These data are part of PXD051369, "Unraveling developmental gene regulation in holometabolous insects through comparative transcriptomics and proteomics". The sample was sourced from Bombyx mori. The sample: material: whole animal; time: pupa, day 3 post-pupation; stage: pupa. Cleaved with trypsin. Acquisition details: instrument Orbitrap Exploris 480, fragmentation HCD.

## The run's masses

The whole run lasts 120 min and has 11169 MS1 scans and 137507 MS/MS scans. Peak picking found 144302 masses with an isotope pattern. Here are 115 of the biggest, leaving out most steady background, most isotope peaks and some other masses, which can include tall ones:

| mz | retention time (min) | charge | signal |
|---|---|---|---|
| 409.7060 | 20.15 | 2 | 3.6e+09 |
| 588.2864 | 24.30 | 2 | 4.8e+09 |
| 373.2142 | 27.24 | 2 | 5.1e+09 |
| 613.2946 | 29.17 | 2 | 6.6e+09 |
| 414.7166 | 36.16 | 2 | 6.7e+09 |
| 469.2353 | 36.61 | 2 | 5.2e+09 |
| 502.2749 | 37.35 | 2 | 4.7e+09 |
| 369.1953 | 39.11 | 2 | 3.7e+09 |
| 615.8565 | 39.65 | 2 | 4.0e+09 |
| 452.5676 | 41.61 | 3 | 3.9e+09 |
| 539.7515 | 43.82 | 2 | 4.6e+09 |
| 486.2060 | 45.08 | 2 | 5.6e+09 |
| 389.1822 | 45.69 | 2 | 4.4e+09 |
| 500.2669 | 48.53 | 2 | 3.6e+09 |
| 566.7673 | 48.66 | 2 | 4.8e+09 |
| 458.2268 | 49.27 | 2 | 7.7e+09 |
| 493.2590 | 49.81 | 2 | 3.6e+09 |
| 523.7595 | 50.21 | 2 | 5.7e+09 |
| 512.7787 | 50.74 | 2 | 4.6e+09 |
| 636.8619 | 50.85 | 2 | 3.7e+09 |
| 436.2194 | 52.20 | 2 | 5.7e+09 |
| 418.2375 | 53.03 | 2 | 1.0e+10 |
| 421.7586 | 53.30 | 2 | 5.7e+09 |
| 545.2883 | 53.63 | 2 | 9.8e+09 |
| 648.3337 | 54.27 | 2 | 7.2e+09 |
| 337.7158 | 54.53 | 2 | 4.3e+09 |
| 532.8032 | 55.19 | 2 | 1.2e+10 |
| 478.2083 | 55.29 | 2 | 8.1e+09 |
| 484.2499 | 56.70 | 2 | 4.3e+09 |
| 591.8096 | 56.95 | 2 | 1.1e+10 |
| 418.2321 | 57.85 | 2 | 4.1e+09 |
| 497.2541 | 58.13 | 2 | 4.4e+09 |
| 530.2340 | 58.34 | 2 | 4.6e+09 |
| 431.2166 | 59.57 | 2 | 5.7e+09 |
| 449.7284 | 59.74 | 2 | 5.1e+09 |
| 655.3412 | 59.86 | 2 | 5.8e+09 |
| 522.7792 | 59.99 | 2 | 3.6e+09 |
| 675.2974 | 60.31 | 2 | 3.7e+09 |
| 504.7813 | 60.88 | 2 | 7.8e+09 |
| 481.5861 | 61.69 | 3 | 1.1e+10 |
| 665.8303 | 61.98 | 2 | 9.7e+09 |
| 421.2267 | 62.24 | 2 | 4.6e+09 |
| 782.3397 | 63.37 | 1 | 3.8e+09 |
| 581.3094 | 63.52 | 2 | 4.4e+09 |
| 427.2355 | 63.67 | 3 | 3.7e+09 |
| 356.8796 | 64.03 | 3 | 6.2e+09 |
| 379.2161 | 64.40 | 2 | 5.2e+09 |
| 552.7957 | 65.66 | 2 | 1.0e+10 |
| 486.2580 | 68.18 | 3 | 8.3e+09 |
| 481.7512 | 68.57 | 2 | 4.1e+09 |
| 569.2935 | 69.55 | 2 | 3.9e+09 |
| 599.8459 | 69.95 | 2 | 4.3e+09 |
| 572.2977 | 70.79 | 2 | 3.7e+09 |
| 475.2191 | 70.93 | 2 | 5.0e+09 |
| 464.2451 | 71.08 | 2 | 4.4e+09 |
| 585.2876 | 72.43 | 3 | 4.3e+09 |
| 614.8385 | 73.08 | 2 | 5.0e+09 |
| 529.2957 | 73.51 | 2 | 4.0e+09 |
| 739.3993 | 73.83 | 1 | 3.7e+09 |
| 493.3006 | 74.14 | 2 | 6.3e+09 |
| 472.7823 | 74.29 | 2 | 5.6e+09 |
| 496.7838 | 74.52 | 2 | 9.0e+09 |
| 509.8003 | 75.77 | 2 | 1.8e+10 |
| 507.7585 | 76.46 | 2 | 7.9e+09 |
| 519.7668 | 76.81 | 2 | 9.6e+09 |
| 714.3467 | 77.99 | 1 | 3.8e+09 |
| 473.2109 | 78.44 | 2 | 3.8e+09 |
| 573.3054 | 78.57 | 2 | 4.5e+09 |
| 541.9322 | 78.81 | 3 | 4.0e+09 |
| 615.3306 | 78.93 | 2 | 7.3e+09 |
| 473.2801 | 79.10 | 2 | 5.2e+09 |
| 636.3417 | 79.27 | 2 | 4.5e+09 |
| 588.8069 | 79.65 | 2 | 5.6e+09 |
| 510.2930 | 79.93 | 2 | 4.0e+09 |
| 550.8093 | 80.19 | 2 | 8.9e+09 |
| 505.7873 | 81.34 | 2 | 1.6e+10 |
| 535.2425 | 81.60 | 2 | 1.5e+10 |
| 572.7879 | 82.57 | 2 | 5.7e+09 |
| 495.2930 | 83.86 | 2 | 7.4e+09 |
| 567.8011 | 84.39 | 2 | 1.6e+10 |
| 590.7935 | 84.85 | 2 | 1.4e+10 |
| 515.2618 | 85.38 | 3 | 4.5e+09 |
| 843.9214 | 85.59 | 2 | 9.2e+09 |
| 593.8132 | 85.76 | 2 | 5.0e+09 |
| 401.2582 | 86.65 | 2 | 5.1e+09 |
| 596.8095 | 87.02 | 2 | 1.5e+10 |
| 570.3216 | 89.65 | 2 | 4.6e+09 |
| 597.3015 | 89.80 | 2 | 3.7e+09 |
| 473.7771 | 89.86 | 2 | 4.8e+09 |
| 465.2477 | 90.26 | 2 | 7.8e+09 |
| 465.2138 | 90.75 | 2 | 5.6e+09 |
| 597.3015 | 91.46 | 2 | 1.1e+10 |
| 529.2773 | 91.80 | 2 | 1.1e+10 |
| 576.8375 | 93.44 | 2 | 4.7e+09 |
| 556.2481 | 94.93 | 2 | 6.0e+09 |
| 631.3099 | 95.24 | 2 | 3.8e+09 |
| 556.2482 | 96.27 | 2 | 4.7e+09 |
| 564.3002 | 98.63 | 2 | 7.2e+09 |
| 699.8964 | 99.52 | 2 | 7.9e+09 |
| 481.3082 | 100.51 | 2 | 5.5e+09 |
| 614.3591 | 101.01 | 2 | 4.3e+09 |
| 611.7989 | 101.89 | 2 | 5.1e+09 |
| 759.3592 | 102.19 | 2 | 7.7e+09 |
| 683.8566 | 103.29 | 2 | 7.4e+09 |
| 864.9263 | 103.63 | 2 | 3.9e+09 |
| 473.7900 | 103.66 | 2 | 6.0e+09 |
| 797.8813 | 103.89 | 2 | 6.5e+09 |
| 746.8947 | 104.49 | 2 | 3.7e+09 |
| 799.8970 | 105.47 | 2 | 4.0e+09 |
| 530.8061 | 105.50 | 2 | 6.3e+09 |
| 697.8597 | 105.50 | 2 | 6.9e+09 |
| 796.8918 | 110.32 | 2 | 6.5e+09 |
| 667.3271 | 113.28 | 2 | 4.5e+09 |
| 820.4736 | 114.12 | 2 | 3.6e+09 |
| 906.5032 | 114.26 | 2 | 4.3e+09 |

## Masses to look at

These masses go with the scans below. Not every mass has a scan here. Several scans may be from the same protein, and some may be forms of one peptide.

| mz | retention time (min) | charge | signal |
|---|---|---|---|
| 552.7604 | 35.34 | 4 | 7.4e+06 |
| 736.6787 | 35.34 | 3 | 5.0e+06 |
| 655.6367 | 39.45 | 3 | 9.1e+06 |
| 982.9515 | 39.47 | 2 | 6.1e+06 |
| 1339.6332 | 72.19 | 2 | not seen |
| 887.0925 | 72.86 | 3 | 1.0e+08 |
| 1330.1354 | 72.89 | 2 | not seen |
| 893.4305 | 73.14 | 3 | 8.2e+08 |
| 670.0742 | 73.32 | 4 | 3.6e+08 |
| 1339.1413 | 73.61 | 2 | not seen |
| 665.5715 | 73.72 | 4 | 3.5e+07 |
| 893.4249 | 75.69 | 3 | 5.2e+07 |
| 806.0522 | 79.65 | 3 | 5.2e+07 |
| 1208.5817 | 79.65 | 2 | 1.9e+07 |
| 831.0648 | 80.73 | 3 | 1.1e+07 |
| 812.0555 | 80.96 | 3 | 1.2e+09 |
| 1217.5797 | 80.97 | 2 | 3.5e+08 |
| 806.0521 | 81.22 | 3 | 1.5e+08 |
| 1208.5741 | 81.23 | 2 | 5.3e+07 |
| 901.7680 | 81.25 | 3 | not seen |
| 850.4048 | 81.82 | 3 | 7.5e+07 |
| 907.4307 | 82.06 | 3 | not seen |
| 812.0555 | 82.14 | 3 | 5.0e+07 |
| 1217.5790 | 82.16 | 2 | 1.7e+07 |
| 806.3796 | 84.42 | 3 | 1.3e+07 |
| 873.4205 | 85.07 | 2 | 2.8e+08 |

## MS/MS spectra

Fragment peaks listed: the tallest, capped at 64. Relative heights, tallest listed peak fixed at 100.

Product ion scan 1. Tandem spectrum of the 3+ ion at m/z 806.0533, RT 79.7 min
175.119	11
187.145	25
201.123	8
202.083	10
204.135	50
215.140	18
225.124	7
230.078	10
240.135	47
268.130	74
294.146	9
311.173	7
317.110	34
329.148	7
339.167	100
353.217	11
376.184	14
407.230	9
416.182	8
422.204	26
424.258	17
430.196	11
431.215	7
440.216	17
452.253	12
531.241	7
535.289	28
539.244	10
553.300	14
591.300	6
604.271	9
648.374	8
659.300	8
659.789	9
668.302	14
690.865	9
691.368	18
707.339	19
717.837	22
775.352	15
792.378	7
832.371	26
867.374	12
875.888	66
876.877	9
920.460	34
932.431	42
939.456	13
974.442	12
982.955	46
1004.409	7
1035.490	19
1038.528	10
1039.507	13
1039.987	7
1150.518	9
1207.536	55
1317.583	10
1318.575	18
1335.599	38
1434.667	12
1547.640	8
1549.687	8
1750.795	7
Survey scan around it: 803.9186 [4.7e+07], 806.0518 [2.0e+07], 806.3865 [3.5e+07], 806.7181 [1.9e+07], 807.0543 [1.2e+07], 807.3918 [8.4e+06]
Ranked matches:
1. D(-h2o)GLALTLSNDVQGDDGRPAYGDGK | highly likely, 85%
What each peak is: y2 (204.135) | y4 (376.184) | y5 (539.244) | y7 (707.339) | y9 (920.460) | y10 (1035.490) | y11 (1150.518) | y12 (1207.536) | y12^2+ (604.271) | y13 (1335.599) | y13^2+ (668.302) | y14 (1434.667) | y14^2+ (717.837) | y15 (1549.687) | y15^2+ (775.352) | y16^2+ (832.371) | y17^2+ (875.888) | y18^2+ (932.431) | y19^2+ (982.955) | b3 (268.130) | b4 (339.167) | b5 (452.253) | b6 (553.300) | b19^2+ (939.456) | y13-H2O (1317.583) | y13-NH3 (1318.575) | y13-H2O^2+ (659.300) | y13-NH3^2+ (659.789) | y17-NH3^2+ (867.374) | y19-NH3^2+ (974.442) | b6-H2O (535.289) | b7-H2O (648.374) | a3 (240.135) | a4 (311.173) | a5 (424.258) | internal-LT-CO (187.145) | internal-LS (201.123) | internal-SN (202.083) | internal-LT (215.140) | internal-ND (230.078) | internal-SND (317.110) | internal-NDV (329.148) | internal-SNDV (416.182) | internal-LSND (430.196)

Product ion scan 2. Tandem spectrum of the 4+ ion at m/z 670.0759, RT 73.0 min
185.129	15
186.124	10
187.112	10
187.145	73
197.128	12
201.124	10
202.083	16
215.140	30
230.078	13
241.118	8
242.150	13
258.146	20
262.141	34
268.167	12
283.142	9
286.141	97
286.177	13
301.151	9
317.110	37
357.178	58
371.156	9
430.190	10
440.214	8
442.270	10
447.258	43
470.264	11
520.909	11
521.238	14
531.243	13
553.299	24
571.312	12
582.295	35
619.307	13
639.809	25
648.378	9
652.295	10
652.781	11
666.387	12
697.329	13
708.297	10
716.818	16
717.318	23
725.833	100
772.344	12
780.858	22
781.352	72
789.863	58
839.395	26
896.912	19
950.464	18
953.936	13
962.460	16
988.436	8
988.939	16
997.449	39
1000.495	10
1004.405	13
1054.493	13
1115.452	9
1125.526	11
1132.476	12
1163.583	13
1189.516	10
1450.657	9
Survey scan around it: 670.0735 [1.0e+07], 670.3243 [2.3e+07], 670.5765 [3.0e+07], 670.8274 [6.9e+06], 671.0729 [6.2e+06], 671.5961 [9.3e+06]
Ranked matches:
1. DGLALTLSNDVQGDDGRPAYGDGKDK | almost certain, 99%
What each peak is: y2 (262.141) | y4 (447.258) | y6 (619.307) | y9 (950.464) | y11 (1163.583) | y11^2+ (582.295) | y12^2+ (639.809) | y13^2+ (697.329) | y14 (1450.657) | y14^2+ (725.833) | y15^2+ (789.863) | y16^2+ (839.395) | y17^2+ (896.912) | y18^2+ (953.936) | y19^2+ (997.449) | b3 (286.141) | b4 (357.178) | b5 (470.264) | b6 (571.312) | b10 (1000.495) | y6-H2O^2+ (301.151) | y14-NH3^2+ (717.318) | y15-H2O^2+ (780.858) | y15-NH3^2+ (781.352) | y19-H2O^2+ (988.436) | y19-NH3^2+ (988.939) | b6-H2O (553.299) | b7-H2O (666.387) | a3 (258.146) | a5 (442.270) | internal-LA (185.129) | internal-GK (186.124) | internal-LT-CO (187.145) | internal-LT-H2O (197.128) | internal-LS (201.124) | internal-SN (202.083) | internal-LT (215.140) | internal-ND (230.078) | internal-GLA (242.150) | internal-ALT-H2O (268.167) | internal-ALT (286.177) | internal-SND (317.110)

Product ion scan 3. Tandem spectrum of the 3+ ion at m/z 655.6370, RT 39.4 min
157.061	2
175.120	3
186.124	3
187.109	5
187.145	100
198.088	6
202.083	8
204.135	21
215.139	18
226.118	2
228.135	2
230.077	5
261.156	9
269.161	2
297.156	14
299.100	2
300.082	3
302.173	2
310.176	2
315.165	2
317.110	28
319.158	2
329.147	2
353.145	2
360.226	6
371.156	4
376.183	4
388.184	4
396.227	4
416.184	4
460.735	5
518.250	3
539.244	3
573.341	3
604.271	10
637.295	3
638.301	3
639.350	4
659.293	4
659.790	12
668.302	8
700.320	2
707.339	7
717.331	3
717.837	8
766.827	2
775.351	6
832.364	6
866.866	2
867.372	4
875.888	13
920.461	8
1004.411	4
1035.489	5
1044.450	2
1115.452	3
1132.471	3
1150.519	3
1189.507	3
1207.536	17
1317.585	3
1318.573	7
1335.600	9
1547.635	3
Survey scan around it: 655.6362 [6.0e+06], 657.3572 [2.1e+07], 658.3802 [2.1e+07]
Against scan 1, this peptide measures about 451.25 Da lighter. Shared peaks include scan 1's y12, y12^2+, y13, y13^2+, y14^2+, y15^2+, y16^2+ and y17^2+.
Ranked matches:
1. TLSNDVQGDDGRPAYGDGK | almost certain, 99%
What each peak is: y2 (204.135) | y3 (319.158) | y4 (376.183) | y5 (539.244) | y7 (707.339) | y9 (920.461) | y9^2+ (460.735) | y10 (1035.489) | y10^2+ (518.250) | y11 (1150.519) | y12 (1207.536) | y12^2+ (604.271) | y13 (1335.600) | y13^2+ (668.302) | y14^2+ (717.837) | y15^2+ (775.351) | y16^2+ (832.364) | y17^2+ (875.888) | b2 (215.139) | b3 (302.173) | y2-H2O (186.124) | y2-NH3 (187.109) | y13-H2O (1317.585) | y13-NH3 (1318.573) | y13-H2O^2+ (659.293) | y13-NH3^2+ (659.790) | y17-NH3^2+ (867.372) | a2 (187.145) | internal-SN (202.083) | internal-VQ (228.135) | internal-ND (230.077) | internal-LSN-H2O (297.156) | internal-SND-H2O (299.100) | internal-LSN (315.165) | internal-SND (317.110) | internal-NDV (329.147)

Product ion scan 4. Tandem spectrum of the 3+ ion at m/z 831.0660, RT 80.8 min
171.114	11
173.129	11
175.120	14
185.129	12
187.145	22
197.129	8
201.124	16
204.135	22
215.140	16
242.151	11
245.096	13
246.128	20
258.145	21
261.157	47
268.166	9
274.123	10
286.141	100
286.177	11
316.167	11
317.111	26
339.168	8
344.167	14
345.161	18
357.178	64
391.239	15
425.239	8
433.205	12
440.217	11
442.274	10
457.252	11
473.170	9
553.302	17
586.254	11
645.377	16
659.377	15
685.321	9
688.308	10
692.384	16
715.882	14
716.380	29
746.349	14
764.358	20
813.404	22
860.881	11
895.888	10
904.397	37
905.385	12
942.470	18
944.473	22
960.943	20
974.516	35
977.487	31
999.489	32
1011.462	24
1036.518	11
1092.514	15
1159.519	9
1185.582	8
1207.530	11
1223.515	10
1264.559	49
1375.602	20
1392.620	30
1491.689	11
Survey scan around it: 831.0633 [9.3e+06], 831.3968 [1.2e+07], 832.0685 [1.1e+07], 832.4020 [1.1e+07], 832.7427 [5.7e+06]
Against scan 2, the neutral mass is about 186.10 Da lighter. Shared peaks include scan 2's b3 and b4. Shifted by that mass: that scan's y4 to 261.157 (y2 here), y6 to 433.205 (y4 here), y9 to 764.358 (y7 here), y11 to 977.487 (y9 here), y14 to 1264.559 (y12 here).
Ranked matches:
1. DGLALTLSNDVQGDDGRPAYGDGK(cam) | more likely than not, 70%
What each peak is: y1 (204.135) | y2 (261.157) | y4 (433.205) | y7 (764.358) | y9 (977.487) | y10 (1092.514) | y11 (1207.530) | y12 (1264.559) | y13 (1392.620) | y14 (1491.689) | y14^2+ (746.349) | y16^2+ (860.881) | y17^2+ (904.397) | y18^2+ (960.943) | y19^2+ (1011.462) | b3 (286.141) | b4 (357.178) | y13-NH3 (1375.602) | y13-NH3^2+ (688.308) | y17-NH3^2+ (895.888) | b4-H2O (339.168) | b6-H2O (553.302) | a3 (258.145) | internal-GL (171.114) | internal-LS-CO (173.129) | internal-LA (185.129) | internal-LT-CO (187.145) | internal-LT-H2O (197.129) | internal-LS (201.124) | internal-LT (215.140) | internal-GLA (242.151) | internal-ALT-H2O (268.166) | internal-ALT (286.177) | internal-SND (317.111)

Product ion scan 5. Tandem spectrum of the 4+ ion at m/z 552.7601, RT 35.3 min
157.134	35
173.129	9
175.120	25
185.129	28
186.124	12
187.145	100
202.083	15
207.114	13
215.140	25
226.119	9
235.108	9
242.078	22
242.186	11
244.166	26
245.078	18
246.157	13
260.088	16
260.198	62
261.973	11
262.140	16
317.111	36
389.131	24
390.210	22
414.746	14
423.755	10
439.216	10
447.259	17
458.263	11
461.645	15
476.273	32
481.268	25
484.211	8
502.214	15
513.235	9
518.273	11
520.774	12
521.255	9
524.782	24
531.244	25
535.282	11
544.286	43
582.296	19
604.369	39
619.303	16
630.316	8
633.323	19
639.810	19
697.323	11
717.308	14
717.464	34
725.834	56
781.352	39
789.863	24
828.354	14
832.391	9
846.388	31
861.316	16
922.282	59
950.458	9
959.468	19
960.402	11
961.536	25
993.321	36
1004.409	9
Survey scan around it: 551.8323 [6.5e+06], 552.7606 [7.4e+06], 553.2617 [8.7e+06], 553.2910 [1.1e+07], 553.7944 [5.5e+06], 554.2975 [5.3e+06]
Compared with scan 3, this peptide measures about 243.12 Da heavier. Shared peaks include scan 3's b2. Shifted by that mass, divided by the ion's charge: that scan's y2 to 447.259 (y4 here), y4 to 619.303 (y6 here), y7 to 950.458 (y9 here), y9^2+ to 582.296 (y11^2+ here), y10^2+ to 639.810 (y12^2+ here).
Ranked matches:
1. TLSNDVQGDDGRPAYGDGKDK | almost certain, 99%
What each peak is: y2 (262.140) | y4 (447.259) | y6 (619.303) | y9 (950.458) | y11^2+ (582.296) | y12^2+ (639.810) | y13^2+ (697.323) | y14^2+ (725.834) | y15^2+ (789.863) | b2 (215.140) | b5 (531.244) | b6 (630.316) | y15-NH3^2+ (781.352) | b5-H2O (513.235) | a2 (187.145) | internal-SND (317.111)

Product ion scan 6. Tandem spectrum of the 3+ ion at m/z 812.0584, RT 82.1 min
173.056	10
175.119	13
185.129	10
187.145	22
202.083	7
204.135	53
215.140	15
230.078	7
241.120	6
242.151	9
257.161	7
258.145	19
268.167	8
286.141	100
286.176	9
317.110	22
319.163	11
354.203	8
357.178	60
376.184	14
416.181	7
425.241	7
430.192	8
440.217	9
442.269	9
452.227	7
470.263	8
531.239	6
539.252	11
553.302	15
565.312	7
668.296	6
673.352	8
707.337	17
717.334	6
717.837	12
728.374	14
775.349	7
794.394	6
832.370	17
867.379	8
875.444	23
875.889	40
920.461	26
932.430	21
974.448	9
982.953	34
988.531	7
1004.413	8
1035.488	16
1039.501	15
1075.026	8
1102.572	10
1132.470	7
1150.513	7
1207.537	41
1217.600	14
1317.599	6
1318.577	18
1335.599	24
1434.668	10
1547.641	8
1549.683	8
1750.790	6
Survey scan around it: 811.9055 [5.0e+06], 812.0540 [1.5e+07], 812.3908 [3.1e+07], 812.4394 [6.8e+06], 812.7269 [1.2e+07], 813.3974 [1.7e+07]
Compared with scan 1, the neutral mass is about 18.02 Da heavier. The peaks in common include that scan's y14, y14^2+, y15, y15^2+, y16^2+, y17^2+, y18^2+ and y19^2+. Moved by the same mass: that scan's b3 to 286.141, b4 to 357.178, b5 to 470.263.
Ranked matches:
1. DGLALTLSNDVQGDDGRPAYGDGK | almost certain, 99%
What each peak is: y2 (204.135) | y3 (319.163) | y4 (376.184) | y5 (539.252) | y7 (707.337) | y9 (920.461) | y10 (1035.488) | y11 (1150.513) | y12 (1207.537) | y13 (1335.599) | y13^2+ (668.296) | y14 (1434.668) | y14^2+ (717.837) | y15 (1549.683) | y15^2+ (775.349) | y16^2+ (832.370) | y17^2+ (875.889) | y18^2+ (932.430) | y19^2+ (982.953) | y20^2+ (1039.501) | b2 (173.056) | b3 (286.141) | b4 (357.178) | b5 (470.263) | y13-NH3 (1318.577) | y17-NH3^2+ (867.379) | y19-NH3^2+ (974.448) | b6-H2O (553.302) | a3 (258.145) | a5 (442.269) | internal-LA (185.129) | internal-LT-CO (187.145) | internal-SN (202.083) | internal-LT (215.140) | internal-ND (230.078) | internal-GLA (242.151) | internal-ALT-H2O (268.167) | internal-ALT (286.176) | internal-SND (317.110) | internal-SNDV (416.181) | internal-LSND (430.192)
Likely also present: YDKDNLFYIYNR (2+), giving y1 (175.119) | y3 (452.227) | y4 (565.312) | y5 (728.374) | y6 (875.444) | y7 (988.531) | y8 (1102.572) | y9 (1217.600)

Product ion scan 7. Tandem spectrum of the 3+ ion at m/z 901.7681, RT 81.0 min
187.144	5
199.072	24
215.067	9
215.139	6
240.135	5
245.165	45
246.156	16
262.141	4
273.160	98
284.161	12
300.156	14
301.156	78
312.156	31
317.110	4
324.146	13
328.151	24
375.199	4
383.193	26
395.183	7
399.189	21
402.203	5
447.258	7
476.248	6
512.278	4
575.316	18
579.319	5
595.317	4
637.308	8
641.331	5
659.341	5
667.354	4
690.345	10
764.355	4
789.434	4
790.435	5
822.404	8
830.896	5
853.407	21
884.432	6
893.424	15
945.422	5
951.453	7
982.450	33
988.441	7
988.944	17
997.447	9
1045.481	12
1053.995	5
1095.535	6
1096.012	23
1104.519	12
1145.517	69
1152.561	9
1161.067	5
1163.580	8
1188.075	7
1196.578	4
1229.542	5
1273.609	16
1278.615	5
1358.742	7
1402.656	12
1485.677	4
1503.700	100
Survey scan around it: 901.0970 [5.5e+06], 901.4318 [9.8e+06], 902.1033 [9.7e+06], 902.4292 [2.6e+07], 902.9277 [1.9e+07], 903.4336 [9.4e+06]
Ranked matches:
1. (+26)-DGLALTLSNDVQGDDGRPAYGDGKDK | less likely, 30%
What each peak is: y2 (262.141) | y4 (447.258) | y8 (853.407) | y11 (1163.580) | y12 (1278.615) | y19^2+ (997.447) | y20^2+ (1053.995) | y21^2+ (1104.519) | y22^2+ (1161.067) | y23^2+ (1196.578) | b2 (199.072) | b3 (312.156) | b4 (383.193) | y6-H2O^2+ (301.156) | y7-H2O (764.355) | y16-NH3^2+ (830.896) | y18-NH3^2+ (945.422) | y19-H2O^2+ (988.441) | y19-NH3^2+ (988.944) | y20-NH3^2+ (1045.481) | y21-NH3^2+ (1096.012) | y23-NH3^2+ (1188.075) | b6-H2O (579.319) | a3 (284.161) | internal-SND (317.110)

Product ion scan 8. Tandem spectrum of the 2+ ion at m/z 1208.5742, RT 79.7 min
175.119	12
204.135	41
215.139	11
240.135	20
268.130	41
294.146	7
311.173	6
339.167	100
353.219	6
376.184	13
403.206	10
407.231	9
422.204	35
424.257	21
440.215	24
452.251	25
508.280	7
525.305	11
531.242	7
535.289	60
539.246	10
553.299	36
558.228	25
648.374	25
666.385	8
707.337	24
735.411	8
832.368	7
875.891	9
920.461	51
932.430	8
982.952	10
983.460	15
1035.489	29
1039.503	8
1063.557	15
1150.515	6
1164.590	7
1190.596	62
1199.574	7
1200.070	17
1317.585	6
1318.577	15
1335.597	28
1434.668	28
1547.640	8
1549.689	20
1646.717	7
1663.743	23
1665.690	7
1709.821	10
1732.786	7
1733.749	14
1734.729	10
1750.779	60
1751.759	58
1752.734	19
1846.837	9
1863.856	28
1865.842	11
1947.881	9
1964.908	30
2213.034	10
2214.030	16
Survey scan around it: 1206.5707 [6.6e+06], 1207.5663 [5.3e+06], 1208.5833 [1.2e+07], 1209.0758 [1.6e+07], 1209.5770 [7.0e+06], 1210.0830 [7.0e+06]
Same neutral mass as scan 1, at another charge and at about the same time. The peaks in common include that scan's y11, y13, y14, y15, y16^2+, y17^2+, y18^2+ and y19^2+.
Ranked matches:
1. D(-h2o)GLALTLSNDVQGDDGRPAYGDGK | highly likely, 85%
What each peak is: y2 (204.135) | y4 (376.184) | y5 (539.246) | y7 (707.337) | y9 (920.461) | y10 (1035.489) | y11 (1150.515) | y13 (1335.597) | y14 (1434.668) | y15 (1549.689) | y16 (1663.743) | y16^2+ (832.368) | y17 (1750.779) | y17^2+ (875.891) | y18 (1863.856) | y18^2+ (932.430) | y19 (1964.908) | y19^2+ (982.952) | y20^2+ (1039.503) | b3 (268.130) | b4 (339.167) | b5 (452.251) | b6 (553.299) | b7 (666.385) | b17 (1709.821) | b22 (2213.034) | y13-H2O (1317.585) | y13-NH3 (1318.577) | y16-NH3 (1646.717) | y17-NH3 (1733.749) | y18-NH3 (1846.837) | y19-NH3 (1947.881) | b6-H2O (535.289) | b7-H2O (648.374) | b8-H2O (735.411) | a3 (240.135) | a4 (311.173) | a5 (424.257) | a6 (525.305) | precursor-H2O^2+ (1199.574) | precursor-NH3^2+ (1200.070) | internal-LT (215.139) | y19^2+ isotope (983.460) | b22 isotope (2214.030)

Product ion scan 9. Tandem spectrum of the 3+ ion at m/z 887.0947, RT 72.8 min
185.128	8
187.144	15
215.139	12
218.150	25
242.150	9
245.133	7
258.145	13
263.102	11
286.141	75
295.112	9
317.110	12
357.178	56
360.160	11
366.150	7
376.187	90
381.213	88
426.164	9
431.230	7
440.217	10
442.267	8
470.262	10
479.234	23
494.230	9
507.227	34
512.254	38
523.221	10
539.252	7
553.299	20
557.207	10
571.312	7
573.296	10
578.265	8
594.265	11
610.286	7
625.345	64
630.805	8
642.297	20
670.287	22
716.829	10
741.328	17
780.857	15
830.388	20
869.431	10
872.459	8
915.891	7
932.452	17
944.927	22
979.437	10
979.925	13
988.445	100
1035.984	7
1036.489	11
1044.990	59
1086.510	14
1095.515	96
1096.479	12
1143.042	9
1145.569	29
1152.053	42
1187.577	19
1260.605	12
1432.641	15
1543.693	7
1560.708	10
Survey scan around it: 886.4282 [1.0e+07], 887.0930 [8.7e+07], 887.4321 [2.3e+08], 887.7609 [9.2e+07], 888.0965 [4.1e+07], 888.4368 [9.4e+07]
Ranked matches:
1. DGLALTLSNDVQGDDGRPAYGD(-h2o)GKDK | less likely, 20%
2. DGLALTLSNDVQGDDGRPAYGDGKD(-h2o)K | less likely, 20%
Too few site-determining ions to place the modification firmly.
What each peak is, assuming the first: y9 (932.452) | y11 (1145.569) | y11^2+ (573.296) | y12 (1260.605) | y12^2+ (630.805) | y14 (1432.641) | y14^2+ (716.829) | y15 (1560.708) | y15^2+ (780.857) | y16^2+ (830.388) | y18^2+ (944.927) | y19^2+ (988.445) | y20^2+ (1044.990) | y21^2+ (1095.515) | y22^2+ (1152.053) | y23^2+ (1187.577) | b3 (286.141) | b4 (357.178) | b5 (470.262) | b6 (571.312) | y15-NH3 (1543.693) | y19-H2O^2+ (979.437) | y19-NH3^2+ (979.925) | y20-H2O^2+ (1035.984) | y20-NH3^2+ (1036.489) | y21-H2O^2+ (1086.510) | y22-H2O^2+ (1143.042) | b6-H2O (553.299) | a3 (258.145) | a5 (442.267) | internal-LA (185.128) | internal-LT-CO (187.144) | internal-LT (215.139) | internal-GLA (242.150) | internal-SND (317.110)

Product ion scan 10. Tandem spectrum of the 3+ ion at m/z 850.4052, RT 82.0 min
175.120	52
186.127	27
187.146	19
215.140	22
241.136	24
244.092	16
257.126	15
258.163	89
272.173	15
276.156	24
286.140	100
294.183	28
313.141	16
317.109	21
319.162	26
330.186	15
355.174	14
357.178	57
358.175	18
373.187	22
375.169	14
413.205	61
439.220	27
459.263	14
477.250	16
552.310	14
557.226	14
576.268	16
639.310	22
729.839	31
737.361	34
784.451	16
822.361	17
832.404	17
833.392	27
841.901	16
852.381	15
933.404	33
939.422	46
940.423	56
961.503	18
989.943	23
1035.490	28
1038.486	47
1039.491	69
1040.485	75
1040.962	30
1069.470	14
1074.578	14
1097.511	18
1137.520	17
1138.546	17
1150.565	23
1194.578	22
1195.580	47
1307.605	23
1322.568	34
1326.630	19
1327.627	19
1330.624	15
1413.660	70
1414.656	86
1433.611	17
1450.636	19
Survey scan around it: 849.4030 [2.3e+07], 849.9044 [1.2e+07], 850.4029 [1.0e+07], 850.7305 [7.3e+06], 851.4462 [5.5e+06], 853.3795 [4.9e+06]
Against scan 6, the neutral mass is about 115.04 Da heavier. The peaks in common include scan 6's b3 and b4. Moved by the same mass, divided by the ion's charge: that scan's y7 to 822.361 (y8 here), y9 to 1035.490 (y10 here), y12 to 1322.568 (y13 here), y13 to 1450.636 (y14 here), y17^2+ to 933.404 (y18^2+ here).
Ranked matches:
1. DGLALTLSNDVQGDDGRPAYGDGKD | highly likely, 90%
What each peak is: y3 (319.162) | y8 (822.361) | y10 (1035.490) | y13 (1322.568) | y14 (1450.636) | y18^2+ (933.404) | y19^2+ (989.943) | b3 (286.140) | b4 (357.178) | y14-NH3 (1433.611) | internal-SND (317.109) | internal-GDGK (358.175)

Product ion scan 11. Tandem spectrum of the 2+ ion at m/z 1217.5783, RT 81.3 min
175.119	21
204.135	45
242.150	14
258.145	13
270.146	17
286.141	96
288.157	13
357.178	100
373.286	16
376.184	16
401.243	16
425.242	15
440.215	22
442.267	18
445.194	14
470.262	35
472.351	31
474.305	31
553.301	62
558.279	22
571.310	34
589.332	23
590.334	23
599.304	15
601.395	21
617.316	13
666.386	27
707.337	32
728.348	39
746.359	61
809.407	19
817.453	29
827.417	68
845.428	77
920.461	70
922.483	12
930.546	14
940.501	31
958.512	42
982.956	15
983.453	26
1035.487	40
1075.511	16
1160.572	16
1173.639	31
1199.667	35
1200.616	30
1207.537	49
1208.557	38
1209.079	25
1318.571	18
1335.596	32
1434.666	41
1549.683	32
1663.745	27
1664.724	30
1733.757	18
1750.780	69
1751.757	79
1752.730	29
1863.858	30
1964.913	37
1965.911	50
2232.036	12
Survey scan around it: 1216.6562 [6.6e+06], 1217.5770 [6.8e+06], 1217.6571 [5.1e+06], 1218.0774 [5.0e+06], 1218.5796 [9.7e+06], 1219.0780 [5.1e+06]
Same neutral mass as scan 6, in a different charge state. The peaks in common include scan 6's y7, y9, y10, y12, y13, y14, y15 and y19^2+.
Ranked matches:
1. DGLALTLSNDVQGDDGRPAYGDGK | almost certain, 99%
What each peak is: y2 (204.135) | y4 (376.184) | y7 (707.337) | y9 (920.461) | y10 (1035.487) | y12 (1207.537) | y13 (1335.596) | y14 (1434.666) | y15 (1549.683) | y16 (1663.745) | y17 (1750.780) | y18 (1863.858) | y19 (1964.913) | y19^2+ (982.956) | b3 (286.141) | b4 (357.178) | b5 (470.262) | b6 (571.310) | y8-H2O (845.428) | y13-NH3 (1318.571) | b6-H2O (553.301) | b7-H2O (666.386) | a3 (258.145) | a5 (442.267) | internal-GLA (242.150) | y19^2+ isotope (983.453) | y19 isotope (1965.911)

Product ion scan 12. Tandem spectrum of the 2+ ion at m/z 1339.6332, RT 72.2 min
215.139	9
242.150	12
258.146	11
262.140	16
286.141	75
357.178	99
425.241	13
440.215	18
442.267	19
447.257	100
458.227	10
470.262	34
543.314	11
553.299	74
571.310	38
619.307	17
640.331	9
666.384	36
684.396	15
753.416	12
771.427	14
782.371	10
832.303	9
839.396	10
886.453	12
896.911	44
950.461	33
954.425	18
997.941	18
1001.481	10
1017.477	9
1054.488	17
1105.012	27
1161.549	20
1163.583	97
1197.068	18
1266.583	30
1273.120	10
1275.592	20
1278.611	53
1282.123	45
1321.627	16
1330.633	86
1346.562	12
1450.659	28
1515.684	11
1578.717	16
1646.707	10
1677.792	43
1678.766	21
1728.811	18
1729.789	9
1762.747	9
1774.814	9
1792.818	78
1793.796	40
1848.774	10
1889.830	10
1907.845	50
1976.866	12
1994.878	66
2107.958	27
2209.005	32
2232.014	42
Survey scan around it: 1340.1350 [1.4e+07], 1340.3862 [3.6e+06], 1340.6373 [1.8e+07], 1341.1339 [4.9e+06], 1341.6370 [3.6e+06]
Relative to scan 2, the neutral mass is about 0.98 Da heavier. Shared peaks include scan 2's y2, y4, y6, y9, y11, y14, y16^2+ and y17^2+. Moved by the same mass, divided by the ion's charge: scan 2's b10 to 1001.481, y18^2+ to 954.425, y19^2+ to 997.941.
Ranked matches:
1. DGLALTLSN(deam)DVQGDDGRPAYGDGKDK | almost certain, 99%
What each peak is: y2 (262.140) | y4 (447.257) | y6 (619.307) | y7 (782.371) | y9 (950.461) | y11 (1163.583) | y12 (1278.611) | y14 (1450.659) | y15 (1578.717) | y16 (1677.792) | y16^2+ (839.396) | y17 (1792.818) | y17^2+ (896.911) | y18 (1907.845) | y18^2+ (954.425) | y19 (1994.878) | y19^2+ (997.941) | y20 (2107.958) | y20^2+ (1054.488) | y21 (2209.005) | y21^2+ (1105.012) | y22^2+ (1161.549) | y23^2+ (1197.068) | y25^2+ (1282.123) | b3 (286.141) | b4 (357.178) | b5 (470.262) | b6 (571.310) | b7 (684.396) | b8 (771.427) | b9 (886.453) | b10 (1001.481) | b15 (1515.684) | b17 (1728.811) | b22 (2232.014) | b25^2+ (1266.583) | y17-H2O (1774.814) | y18-H2O (1889.830) | y19-H2O (1976.866) | y25-H2O^2+ (1273.120) | b6-H2O (553.299) | b7-H2O (666.384) | b8-H2O (753.416) | a3 (258.146) | a5 (442.267) | a6 (543.314) | precursor-H2O^2+ (1330.633) | internal-LT (215.139) | internal-GLA (242.150)

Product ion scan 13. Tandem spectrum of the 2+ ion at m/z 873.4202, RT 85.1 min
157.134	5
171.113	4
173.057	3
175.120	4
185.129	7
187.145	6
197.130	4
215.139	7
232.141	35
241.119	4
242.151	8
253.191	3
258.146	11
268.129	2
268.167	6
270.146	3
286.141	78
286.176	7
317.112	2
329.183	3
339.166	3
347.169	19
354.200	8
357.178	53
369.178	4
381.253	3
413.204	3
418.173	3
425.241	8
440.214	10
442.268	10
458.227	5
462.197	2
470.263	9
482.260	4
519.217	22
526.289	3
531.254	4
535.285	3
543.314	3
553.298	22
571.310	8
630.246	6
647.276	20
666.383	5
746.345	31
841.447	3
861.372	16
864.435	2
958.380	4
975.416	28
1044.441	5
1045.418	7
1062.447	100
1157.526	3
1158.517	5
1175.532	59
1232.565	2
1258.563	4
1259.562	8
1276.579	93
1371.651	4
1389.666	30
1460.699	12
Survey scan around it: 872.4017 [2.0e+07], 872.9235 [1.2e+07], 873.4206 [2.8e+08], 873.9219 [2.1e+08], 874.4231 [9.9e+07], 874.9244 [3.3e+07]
Against scan 11, this peptide measures about 688.32 Da lighter. The peaks in common include that scan's b3, b4, b5 and b6. Shifted by that mass: that scan's y9 to 232.141 (y2 here), y10 to 347.169 (y3 here), y12 to 519.217 (y5 here), y13 to 647.276 (y6 here), y14 to 746.345 (y7 here).
Ranked matches:
1. DGLALTLSNDVQGDDGR | almost certain, 99%
What each peak is: y1 (175.120) | y2 (232.141) | y3 (347.169) | y4 (462.197) | y5 (519.217) | y6 (647.276) | y7 (746.345) | y8 (861.372) | y9 (975.416) | y10 (1062.447) | y11 (1175.532) | y12 (1276.579) | y13 (1389.666) | y14 (1460.699) | b2 (173.057) | b3 (286.141) | b4 (357.178) | b5 (470.263) | b6 (571.310) | y6-NH3 (630.246) | y10-H2O (1044.441) | y10-NH3 (1045.418) | y11-H2O (1157.526) | y12-H2O (1258.563) | y12-NH3 (1259.562) | y13-H2O (1371.651) | b3-H2O (268.129) | b4-H2O (339.166) | b6-H2O (553.298) | b7-H2O (666.383) | a3 (258.146) | a4 (329.183) | a5 (442.268) | a6 (543.314) | internal-LA-CO (157.134) | internal-GL (171.113) | internal-LA (185.129) | internal-LT-CO (187.145) | internal-LT-H2O (197.130) | internal-LT (215.139) | internal-GLA (242.151) | internal-ALT-H2O (268.167) | internal-ALT (286.176) | internal-SND (317.112)

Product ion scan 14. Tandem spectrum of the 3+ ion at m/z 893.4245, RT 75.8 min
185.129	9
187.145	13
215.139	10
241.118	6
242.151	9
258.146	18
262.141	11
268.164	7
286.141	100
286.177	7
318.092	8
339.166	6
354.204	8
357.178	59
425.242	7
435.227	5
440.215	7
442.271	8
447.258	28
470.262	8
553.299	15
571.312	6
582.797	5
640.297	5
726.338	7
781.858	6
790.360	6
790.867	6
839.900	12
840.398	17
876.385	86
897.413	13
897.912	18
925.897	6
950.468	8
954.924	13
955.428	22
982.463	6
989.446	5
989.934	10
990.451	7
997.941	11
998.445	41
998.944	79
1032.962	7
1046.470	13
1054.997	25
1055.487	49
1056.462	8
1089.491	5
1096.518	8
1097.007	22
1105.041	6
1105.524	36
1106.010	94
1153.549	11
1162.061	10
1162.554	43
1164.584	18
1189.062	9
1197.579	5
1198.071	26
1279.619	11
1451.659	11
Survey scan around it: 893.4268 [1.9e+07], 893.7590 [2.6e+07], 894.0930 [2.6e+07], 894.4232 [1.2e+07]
Ranked matches: no confident match

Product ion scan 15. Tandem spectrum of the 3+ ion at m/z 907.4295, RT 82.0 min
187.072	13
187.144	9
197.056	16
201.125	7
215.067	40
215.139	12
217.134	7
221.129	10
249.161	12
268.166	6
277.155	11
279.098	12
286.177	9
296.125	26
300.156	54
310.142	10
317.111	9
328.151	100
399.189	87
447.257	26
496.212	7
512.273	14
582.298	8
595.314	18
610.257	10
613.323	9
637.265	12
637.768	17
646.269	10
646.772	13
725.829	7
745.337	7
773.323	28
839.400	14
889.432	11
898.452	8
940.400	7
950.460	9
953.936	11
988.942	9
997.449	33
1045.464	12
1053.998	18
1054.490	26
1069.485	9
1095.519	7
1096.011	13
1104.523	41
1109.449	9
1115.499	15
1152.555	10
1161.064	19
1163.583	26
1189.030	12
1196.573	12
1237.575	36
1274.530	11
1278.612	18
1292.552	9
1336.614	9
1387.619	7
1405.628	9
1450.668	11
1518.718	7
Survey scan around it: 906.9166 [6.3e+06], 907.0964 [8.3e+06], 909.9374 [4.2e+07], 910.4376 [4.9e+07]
Ranked matches: none found

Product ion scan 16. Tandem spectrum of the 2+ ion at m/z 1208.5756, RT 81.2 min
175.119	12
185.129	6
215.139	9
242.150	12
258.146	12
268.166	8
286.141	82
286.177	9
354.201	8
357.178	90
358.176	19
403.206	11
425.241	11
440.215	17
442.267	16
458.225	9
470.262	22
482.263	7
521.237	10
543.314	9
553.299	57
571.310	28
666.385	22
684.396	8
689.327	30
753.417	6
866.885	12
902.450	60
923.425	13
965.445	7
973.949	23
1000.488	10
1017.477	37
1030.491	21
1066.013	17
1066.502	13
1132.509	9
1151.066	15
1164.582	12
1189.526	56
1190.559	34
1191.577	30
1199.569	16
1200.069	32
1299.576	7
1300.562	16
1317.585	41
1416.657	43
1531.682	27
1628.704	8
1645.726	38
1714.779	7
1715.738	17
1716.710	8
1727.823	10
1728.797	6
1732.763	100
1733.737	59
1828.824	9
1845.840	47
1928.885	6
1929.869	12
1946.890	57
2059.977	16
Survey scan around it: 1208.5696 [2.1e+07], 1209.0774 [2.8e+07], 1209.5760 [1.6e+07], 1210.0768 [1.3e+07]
Compared with scan 11, this peptide measures about 18.01 Da lighter. Shared peaks include scan 11's b3, b4, b5 and b6. Moved by the same mass: scan 11's y4 to 358.176, y7 to 689.327, y9 to 902.450, y10 to 1017.477, y12 to 1189.526.
Ranked matches:
1. DGLALTLSNDVQGDDGRPAYGD(-h2o)GK | highly likely, 85%
What each peak is: y4 (358.176) | y5 (521.237) | y7 (689.327) | y9 (902.450) | y10 (1017.477) | y11 (1132.509) | y12 (1189.526) | y13 (1317.585) | y14 (1416.657) | y15 (1531.682) | y16 (1645.726) | y17 (1732.763) | y17^2+ (866.885) | y18 (1845.840) | y18^2+ (923.425) | y19 (1946.890) | y19^2+ (973.949) | y20 (2059.977) | y20^2+ (1030.491) | y21^2+ (1066.013) | y23^2+ (1151.066) | b3 (286.141) | b4 (357.178) | b5 (470.262) | b6 (571.310) | b7 (684.396) | b17 (1727.823) | y13-H2O (1299.576) | y13-NH3 (1300.562) | y16-NH3 (1628.704) | y17-NH3 (1715.738) | y18-NH3 (1828.824) | y19-H2O (1928.885) | y19-NH3 (1929.869) | b6-H2O (553.299) | b7-H2O (666.385) | b8-H2O (753.417) | a3 (258.146) | a5 (442.267) | a6 (543.314) | precursor-H2O^2+ (1199.569) | precursor-NH3^2+ (1200.069) | internal-LA (185.129) | internal-LT (215.139) | internal-GLA (242.150) | internal-ALT-H2O (268.166) | internal-ALT (286.177)

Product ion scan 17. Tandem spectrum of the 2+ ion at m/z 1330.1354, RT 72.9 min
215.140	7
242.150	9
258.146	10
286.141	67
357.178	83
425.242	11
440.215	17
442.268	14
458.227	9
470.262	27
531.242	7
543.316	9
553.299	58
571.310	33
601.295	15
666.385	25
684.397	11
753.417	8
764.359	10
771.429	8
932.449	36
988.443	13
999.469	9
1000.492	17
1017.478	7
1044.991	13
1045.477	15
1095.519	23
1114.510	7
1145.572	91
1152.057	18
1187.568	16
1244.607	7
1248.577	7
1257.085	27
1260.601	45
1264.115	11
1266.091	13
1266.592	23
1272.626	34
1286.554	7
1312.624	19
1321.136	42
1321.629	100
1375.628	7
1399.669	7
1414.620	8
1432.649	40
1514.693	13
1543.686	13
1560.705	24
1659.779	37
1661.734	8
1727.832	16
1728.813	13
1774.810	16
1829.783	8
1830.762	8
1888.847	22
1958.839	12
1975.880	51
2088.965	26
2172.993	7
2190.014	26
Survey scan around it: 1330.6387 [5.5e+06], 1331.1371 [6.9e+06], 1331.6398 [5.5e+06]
Ranked matches: unknown

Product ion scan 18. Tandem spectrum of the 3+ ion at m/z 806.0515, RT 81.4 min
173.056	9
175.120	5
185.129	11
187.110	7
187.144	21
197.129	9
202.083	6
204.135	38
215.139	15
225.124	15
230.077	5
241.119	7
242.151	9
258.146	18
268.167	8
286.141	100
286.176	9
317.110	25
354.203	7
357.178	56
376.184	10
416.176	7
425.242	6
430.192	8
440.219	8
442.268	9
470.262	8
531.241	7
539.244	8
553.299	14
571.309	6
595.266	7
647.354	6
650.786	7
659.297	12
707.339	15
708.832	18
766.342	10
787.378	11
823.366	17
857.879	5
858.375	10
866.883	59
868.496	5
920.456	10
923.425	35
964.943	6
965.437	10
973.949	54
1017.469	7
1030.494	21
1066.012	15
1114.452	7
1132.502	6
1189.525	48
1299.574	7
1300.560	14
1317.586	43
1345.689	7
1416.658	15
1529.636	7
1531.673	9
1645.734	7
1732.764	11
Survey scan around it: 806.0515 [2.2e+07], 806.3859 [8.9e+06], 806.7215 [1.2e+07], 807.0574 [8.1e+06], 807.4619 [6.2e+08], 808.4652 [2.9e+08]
The same neutral mass as scan 8, at another charge, but 2 min later. A modification may sit on another residue here, which would move the fragments between the two sites. Recurring here: that scan's y2, y4, y5, y7 and y9.
Ranked matches:
1. DGLALTLSNDVQGDD(-h2o)GRPAYGDGK | more likely than not, 75%
2. DGLALTLSNDVQGD(-h2o)DGRPAYGDGK | less likely, 15%
Too few site-determining ions to place the modification firmly.
What each peak is, assuming the first: y2 (204.135) | y4 (376.184) | y5 (539.244) | y7 (707.339) | y9 (920.456) | y10 (1017.469) | y11 (1132.502) | y12 (1189.525) | y12^2+ (595.266) | y13 (1317.586) | y13^2+ (659.297) | y14 (1416.658) | y14^2+ (708.832) | y15 (1531.673) | y15^2+ (766.342) | y16 (1645.734) | y16^2+ (823.366) | y17 (1732.764) | y17^2+ (866.883) | y18^2+ (923.425) | y19^2+ (973.949) | y20^2+ (1030.494) | y21^2+ (1066.012) | b2 (173.056) | b3 (286.141) | b4 (357.178) | b5 (470.262) | b6 (571.309) | y2-NH3 (187.110) | y13-H2O (1299.574) | y13-NH3 (1300.560) | y13-NH3^2+ (650.786) | y17-H2O^2+ (857.879) | y17-NH3^2+ (858.375) | y19-H2O^2+ (964.943) | y19-NH3^2+ (965.437) | b6-H2O (553.299) | a3 (258.146) | a5 (442.268) | internal-LA (185.129) | internal-LT-CO (187.144) | internal-LT-H2O (197.129) | internal-SN (202.083) | internal-LT (215.139) | internal-ND (230.077) | internal-GLA (242.151) | internal-ALT-H2O (268.167) | internal-ALT (286.176) | internal-SND (317.110) | internal-SNDV (416.176) | internal-LSND (430.192)

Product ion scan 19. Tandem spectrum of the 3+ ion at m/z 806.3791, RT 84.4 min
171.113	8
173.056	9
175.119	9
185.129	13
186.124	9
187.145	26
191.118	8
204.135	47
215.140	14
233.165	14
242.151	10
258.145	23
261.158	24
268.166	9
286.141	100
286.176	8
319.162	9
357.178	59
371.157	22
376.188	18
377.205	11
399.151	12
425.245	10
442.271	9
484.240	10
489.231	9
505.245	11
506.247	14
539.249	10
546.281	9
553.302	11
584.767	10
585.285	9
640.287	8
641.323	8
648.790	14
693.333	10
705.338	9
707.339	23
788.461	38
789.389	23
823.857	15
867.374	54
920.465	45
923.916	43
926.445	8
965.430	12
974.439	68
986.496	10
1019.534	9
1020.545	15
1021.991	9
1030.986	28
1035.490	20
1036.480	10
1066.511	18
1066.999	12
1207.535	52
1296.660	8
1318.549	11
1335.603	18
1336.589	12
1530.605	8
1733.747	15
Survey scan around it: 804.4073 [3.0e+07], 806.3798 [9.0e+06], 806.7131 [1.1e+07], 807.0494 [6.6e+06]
Relative to scan 11, this peptide measures about 17.03 Da lighter. Recurring here: scan 11's b4, y2, y4, y7, y9, y10, y12 and y13. Shifted by that mass, divided by the ion's charge: scan 11's y17 to 1733.747, y19^2+ to 974.439.
Ranked matches:
1. DGLALTLSN(-nh3)DVQGDDGRPAYGDGK | more likely than not, 70%
What each peak is: y2 (204.135) | y3 (319.162) | y4 (376.188) | y5 (539.249) | y7 (707.339) | y9 (920.465) | y10 (1035.490) | y12 (1207.535) | y13 (1335.603) | y16^2+ (823.857) | y17 (1733.747) | y17^2+ (867.374) | y18^2+ (923.916) | y19^2+ (974.439) | y20^2+ (1030.986) | y21^2+ (1066.511) | b2 (173.056) | b3 (286.141) | b4 (357.178) | y2-H2O (186.124) | y19-H2O^2+ (965.430) | y20-H2O^2+ (1021.991) | b6-H2O (553.302) | a3 (258.145) | internal-GL (171.113) | internal-LA (185.129) | internal-LT-CO (187.145) | internal-LT (215.140) | internal-GLA (242.151) | internal-ALT-H2O (268.166) | internal-ALT (286.176) | internal-SN(-nh3)DV (399.151)

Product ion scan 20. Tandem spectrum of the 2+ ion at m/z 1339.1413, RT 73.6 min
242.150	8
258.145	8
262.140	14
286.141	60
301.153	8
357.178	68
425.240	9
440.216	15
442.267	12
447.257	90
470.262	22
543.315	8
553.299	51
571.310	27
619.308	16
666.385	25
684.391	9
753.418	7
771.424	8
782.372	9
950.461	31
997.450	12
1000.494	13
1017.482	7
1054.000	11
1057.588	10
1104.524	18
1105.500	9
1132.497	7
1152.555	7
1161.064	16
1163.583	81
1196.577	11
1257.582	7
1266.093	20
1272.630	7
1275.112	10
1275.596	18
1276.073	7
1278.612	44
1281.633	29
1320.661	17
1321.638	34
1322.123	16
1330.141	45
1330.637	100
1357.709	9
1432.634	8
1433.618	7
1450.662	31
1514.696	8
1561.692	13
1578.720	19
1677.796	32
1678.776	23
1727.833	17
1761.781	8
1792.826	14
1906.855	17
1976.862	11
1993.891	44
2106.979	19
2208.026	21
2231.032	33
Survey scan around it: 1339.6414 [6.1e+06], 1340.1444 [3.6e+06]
Same neutral mass as scan 2, at another charge. The peaks in common include that scan's b10, y2, y4, y6, y9, y11, y14 and y19^2+.
Ranked matches:
1. DGLALTLSNDVQGDDGRPAYGDGKDK | almost certain, 99%
What each peak is: y2 (262.140) | y4 (447.257) | y6 (619.308) | y7 (782.372) | y9 (950.461) | y11 (1163.583) | y12 (1278.612) | y14 (1450.662) | y15 (1578.720) | y16 (1677.796) | y17 (1792.826) | y18 (1906.855) | y19 (1993.891) | y19^2+ (997.450) | y20 (2106.979) | y20^2+ (1054.000) | y21 (2208.026) | y21^2+ (1104.524) | y22^2+ (1161.064) | y23^2+ (1196.577) | y25^2+ (1281.633) | b3 (286.141) | b4 (357.178) | b5 (470.262) | b6 (571.310) | b7 (684.391) | b8 (771.424) | b10 (1000.494) | b15 (1514.696) | b17 (1727.833) | b22 (2231.032) | b25^2+ (1266.093) | y15-NH3 (1561.692) | y19-NH3 (1976.862) | y22-NH3^2+ (1152.555) | y25-H2O^2+ (1272.630) | b6-H2O (553.299) | b7-H2O (666.385) | b8-H2O (753.418) | b25-NH3^2+ (1257.582) | a3 (258.145) | a5 (442.267) | a6 (543.315) | precursor-H2O^2+ (1330.141) | precursor-NH3^2+ (1330.637) | internal-GLA (242.150) | internal-DGK (301.153)

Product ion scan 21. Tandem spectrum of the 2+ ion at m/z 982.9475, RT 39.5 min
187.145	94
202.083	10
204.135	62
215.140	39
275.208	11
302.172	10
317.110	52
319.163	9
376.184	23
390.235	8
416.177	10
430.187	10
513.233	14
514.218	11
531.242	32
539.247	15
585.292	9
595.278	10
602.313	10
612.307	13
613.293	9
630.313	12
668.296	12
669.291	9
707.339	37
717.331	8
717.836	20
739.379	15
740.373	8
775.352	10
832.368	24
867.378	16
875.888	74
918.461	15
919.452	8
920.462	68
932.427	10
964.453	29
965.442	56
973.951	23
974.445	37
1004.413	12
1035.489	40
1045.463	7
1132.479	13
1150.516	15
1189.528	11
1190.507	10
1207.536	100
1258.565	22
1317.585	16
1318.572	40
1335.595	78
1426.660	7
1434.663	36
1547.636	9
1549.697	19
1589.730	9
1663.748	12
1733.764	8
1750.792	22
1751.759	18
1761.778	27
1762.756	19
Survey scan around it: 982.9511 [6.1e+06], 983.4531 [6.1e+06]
Same neutral mass as scan 3, at another charge and at about the same time. Shared peaks include that scan's y11, y12, y13, y13^2+, y14^2+, y15^2+, y16^2+ and y17^2+.
Ranked matches:
1. TLSNDVQGDDGRPAYGDGK | almost certain, 99%
What each peak is: y2 (204.135) | y3 (319.163) | y4 (376.184) | y5 (539.247) | y7 (707.339) | y9 (920.462) | y10 (1035.489) | y11 (1150.516) | y12 (1207.536) | y13 (1335.595) | y13^2+ (668.296) | y14 (1434.663) | y14^2+ (717.836) | y15 (1549.697) | y15^2+ (775.352) | y16 (1663.748) | y16^2+ (832.368) | y17^2+ (875.888) | y18^2+ (932.427) | b2 (215.140) | b3 (302.172) | b5 (531.242) | b6 (630.313) | b12 (1258.565) | b14 (1426.660) | b15 (1589.730) | b17 (1761.778) | y12-H2O (1189.528) | y12-NH3 (1190.507) | y13-H2O (1317.585) | y13-NH3 (1318.572) | y17-NH3^2+ (867.378) | b5-H2O (513.233) | b5-NH3 (514.218) | b6-H2O (612.307) | a2 (187.145) | a6 (602.313) | precursor-H2O^2+ (973.951) | precursor-NH3^2+ (974.445) | internal-SN (202.083) | internal-SND (317.110) | internal-SNDV (416.177)

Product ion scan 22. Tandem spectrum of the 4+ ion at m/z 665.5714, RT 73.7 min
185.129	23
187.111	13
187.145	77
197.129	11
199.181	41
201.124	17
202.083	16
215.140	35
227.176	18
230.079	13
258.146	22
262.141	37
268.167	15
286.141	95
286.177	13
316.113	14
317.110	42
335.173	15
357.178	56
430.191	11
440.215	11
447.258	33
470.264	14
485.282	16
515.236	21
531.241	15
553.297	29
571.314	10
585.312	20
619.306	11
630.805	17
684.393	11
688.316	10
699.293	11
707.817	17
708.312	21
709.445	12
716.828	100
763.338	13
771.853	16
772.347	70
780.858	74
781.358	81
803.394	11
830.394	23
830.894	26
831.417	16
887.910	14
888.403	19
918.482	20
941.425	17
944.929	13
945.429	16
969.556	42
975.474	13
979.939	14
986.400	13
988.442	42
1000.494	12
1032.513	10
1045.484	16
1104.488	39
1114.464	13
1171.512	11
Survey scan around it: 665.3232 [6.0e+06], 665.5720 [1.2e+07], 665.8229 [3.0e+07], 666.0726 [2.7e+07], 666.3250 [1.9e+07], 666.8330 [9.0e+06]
Against scan 20, this peptide measures about 18.01 Da lighter. The peaks in common include scan 20's b4, b5, b6, b7, b10, y2, y4 and y6. Shifted by that mass, divided by the ion's charge: that scan's y19^2+ to 988.442.
Ranked matches:
1. DGLALTLSNDVQGDD(-h2o)GRPAYGDGKDK | more likely than not, 75%
What each peak is: y2 (262.141) | y4 (447.258) | y6 (619.306) | y12^2+ (630.805) | y13^2+ (688.316) | y14^2+ (716.828) | y15^2+ (780.858) | y16^2+ (830.394) | y17^2+ (887.910) | y18^2+ (944.929) | y19^2+ (988.442) | b3 (286.141) | b4 (357.178) | b5 (470.264) | b6 (571.314) | b7 (684.393) | b10 (1000.494) | y3-NH3^2+ (187.111) | y14-H2O^2+ (707.817) | y14-NH3^2+ (708.312) | y15-H2O^2+ (771.853) | y15-NH3^2+ (772.347) | y19-NH3^2+ (979.939) | b6-H2O (553.297) | a3 (258.146) | internal-LA (185.129) | internal-LT-CO (187.145) | internal-LT-H2O (197.129) | internal-LS (201.124) | internal-SN (202.083) | internal-LT (215.140) | internal-ND (230.079) | internal-ALT-H2O (268.167) | internal-ALT (286.177) | internal-SND (317.110) | y15^2+ isotope (781.358) | y16^2+ isotope (830.894) | y18^2+ isotope (945.429)

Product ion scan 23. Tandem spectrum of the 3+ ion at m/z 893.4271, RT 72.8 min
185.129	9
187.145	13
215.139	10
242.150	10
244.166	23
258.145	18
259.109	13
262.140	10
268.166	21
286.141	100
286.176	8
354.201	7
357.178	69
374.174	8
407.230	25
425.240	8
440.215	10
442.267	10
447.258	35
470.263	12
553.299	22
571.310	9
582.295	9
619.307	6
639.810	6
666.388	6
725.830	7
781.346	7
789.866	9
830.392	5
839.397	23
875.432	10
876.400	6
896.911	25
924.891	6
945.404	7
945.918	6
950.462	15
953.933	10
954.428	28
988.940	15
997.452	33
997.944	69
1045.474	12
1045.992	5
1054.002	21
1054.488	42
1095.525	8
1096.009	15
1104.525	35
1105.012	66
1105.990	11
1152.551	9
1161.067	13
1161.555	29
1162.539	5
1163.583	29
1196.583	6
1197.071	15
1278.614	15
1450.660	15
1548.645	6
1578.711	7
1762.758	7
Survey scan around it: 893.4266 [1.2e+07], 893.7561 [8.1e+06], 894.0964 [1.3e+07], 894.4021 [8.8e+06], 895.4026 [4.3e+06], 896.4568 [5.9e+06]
Same neutral mass as scan 12, in a different charge state. Shared peaks include scan 12's y16^2+, y17^2+, y18^2+, y19^2+, y20^2+, y21^2+, y22^2+ and y23^2+.
Ranked matches:
1. DGLALTLSN(deam)DVQGDDGRPAYGDGKDK | highly likely, 95%
What each peak is: y2 (262.140) | y4 (447.258) | y6 (619.307) | y9 (950.462) | y11 (1163.583) | y11^2+ (582.295) | y12 (1278.614) | y12^2+ (639.810) | y14 (1450.660) | y14^2+ (725.830) | y15 (1578.711) | y15^2+ (789.866) | y16^2+ (839.397) | y17^2+ (896.911) | y18^2+ (954.428) | y19^2+ (997.944) | y20^2+ (1054.488) | y21^2+ (1105.012) | y22^2+ (1161.555) | y23^2+ (1197.071) | b3 (286.141) | b4 (357.178) | b5 (470.263) | b6 (571.310) | y15-NH3^2+ (781.346) | y16-H2O^2+ (830.392) | y18-NH3^2+ (945.918) | y19-H2O^2+ (988.940) | y20-H2O^2+ (1045.474) | y21-H2O^2+ (1096.009) | y22-H2O^2+ (1152.551) | b6-H2O (553.299) | b7-H2O (666.388) | a3 (258.145) | a5 (442.267) | internal-LA (185.129) | internal-LT-CO (187.145) | internal-LT (215.139) | internal-GLA (242.150) | internal-ALT-H2O (268.166) | internal-ALT (286.176)

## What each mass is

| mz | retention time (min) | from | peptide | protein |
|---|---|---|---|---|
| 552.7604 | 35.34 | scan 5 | TLSNDVQGDDGRPAYGDGKDK | LP3 |
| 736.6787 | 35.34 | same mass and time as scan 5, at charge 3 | TLSNDVQGDDGRPAYGDGKDK | LP3 |
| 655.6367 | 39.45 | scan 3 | TLSNDVQGDDGRPAYGDGK | LP3 |
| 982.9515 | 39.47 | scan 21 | TLSNDVQGDDGRPAYGDGK | LP3 |
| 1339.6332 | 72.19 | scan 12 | DGLALTLSN(deam)DVQGDDGRPAYGDGKDK | LP3 |
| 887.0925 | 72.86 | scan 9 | DGLALTLSNDVQGDDGRPAYGD(-h2o)GKDK (only a guess) | LP3, if the peptide is right |
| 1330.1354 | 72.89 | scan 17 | not assigned | - |
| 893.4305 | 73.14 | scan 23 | DGLALTLSN(deam)DVQGDDGRPAYGDGKDK | LP3 |
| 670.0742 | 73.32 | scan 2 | DGLALTLSNDVQGDDGRPAYGDGKDK | LP3 |
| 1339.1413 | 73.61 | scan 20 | DGLALTLSNDVQGDDGRPAYGDGKDK | LP3 |
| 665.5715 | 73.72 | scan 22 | DGLALTLSNDVQGDD(-h2o)GRPAYGDGKDK (uncertain) | LP3, if the peptide is right |
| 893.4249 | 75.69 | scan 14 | not assigned | - |
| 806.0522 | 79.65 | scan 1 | D(-h2o)GLALTLSNDVQGDDGRPAYGDGK | LP3 |
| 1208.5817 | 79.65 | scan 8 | D(-h2o)GLALTLSNDVQGDDGRPAYGDGK | LP3 |
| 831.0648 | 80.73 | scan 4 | DGLALTLSNDVQGDDGRPAYGDGK(cam) (uncertain) | LP3, if the peptide is right |
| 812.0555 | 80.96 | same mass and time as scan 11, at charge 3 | DGLALTLSNDVQGDDGRPAYGDGK | LP3 |
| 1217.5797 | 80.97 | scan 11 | DGLALTLSNDVQGDDGRPAYGDGK | LP3 |
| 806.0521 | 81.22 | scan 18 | DGLALTLSNDVQGDD(-h2o)GRPAYGDGK (site uncertain) | LP3 |
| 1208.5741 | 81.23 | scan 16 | DGLALTLSNDVQGDDGRPAYGD(-h2o)GK | LP3 |
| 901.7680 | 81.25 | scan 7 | (+26)-DGLALTLSNDVQGDDGRPAYGDGKDK (only a guess) | LP3, if the peptide is right |
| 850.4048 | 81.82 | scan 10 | DGLALTLSNDVQGDDGRPAYGDGKD | LP3 |
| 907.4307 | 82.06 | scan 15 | not assigned | - |
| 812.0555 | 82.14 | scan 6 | DGLALTLSNDVQGDDGRPAYGDGK | LP3 |
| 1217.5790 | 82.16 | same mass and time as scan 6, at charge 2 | DGLALTLSNDVQGDDGRPAYGDGK | LP3 |
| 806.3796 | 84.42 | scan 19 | DGLALTLSN(-nh3)DVQGDDGRPAYGDGK (uncertain) | LP3, if the peptide is right |
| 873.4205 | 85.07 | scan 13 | DGLALTLSNDVQGDDGR | LP3 (or a close relative) |

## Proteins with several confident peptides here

- Scans 1, 2, 3, 5, 6, 8, 10, 11, 12, 13, 16, 18, 20, 21 and 23: 6 peptides of Low molecular mass lipoprotein 3 (LP3, Q00802). These scans cover residues 114-139 of its 256 residues. 1 of the peptides could also come from a close relative. Scans 4, 7, 9, 19 and 22 may belong here too.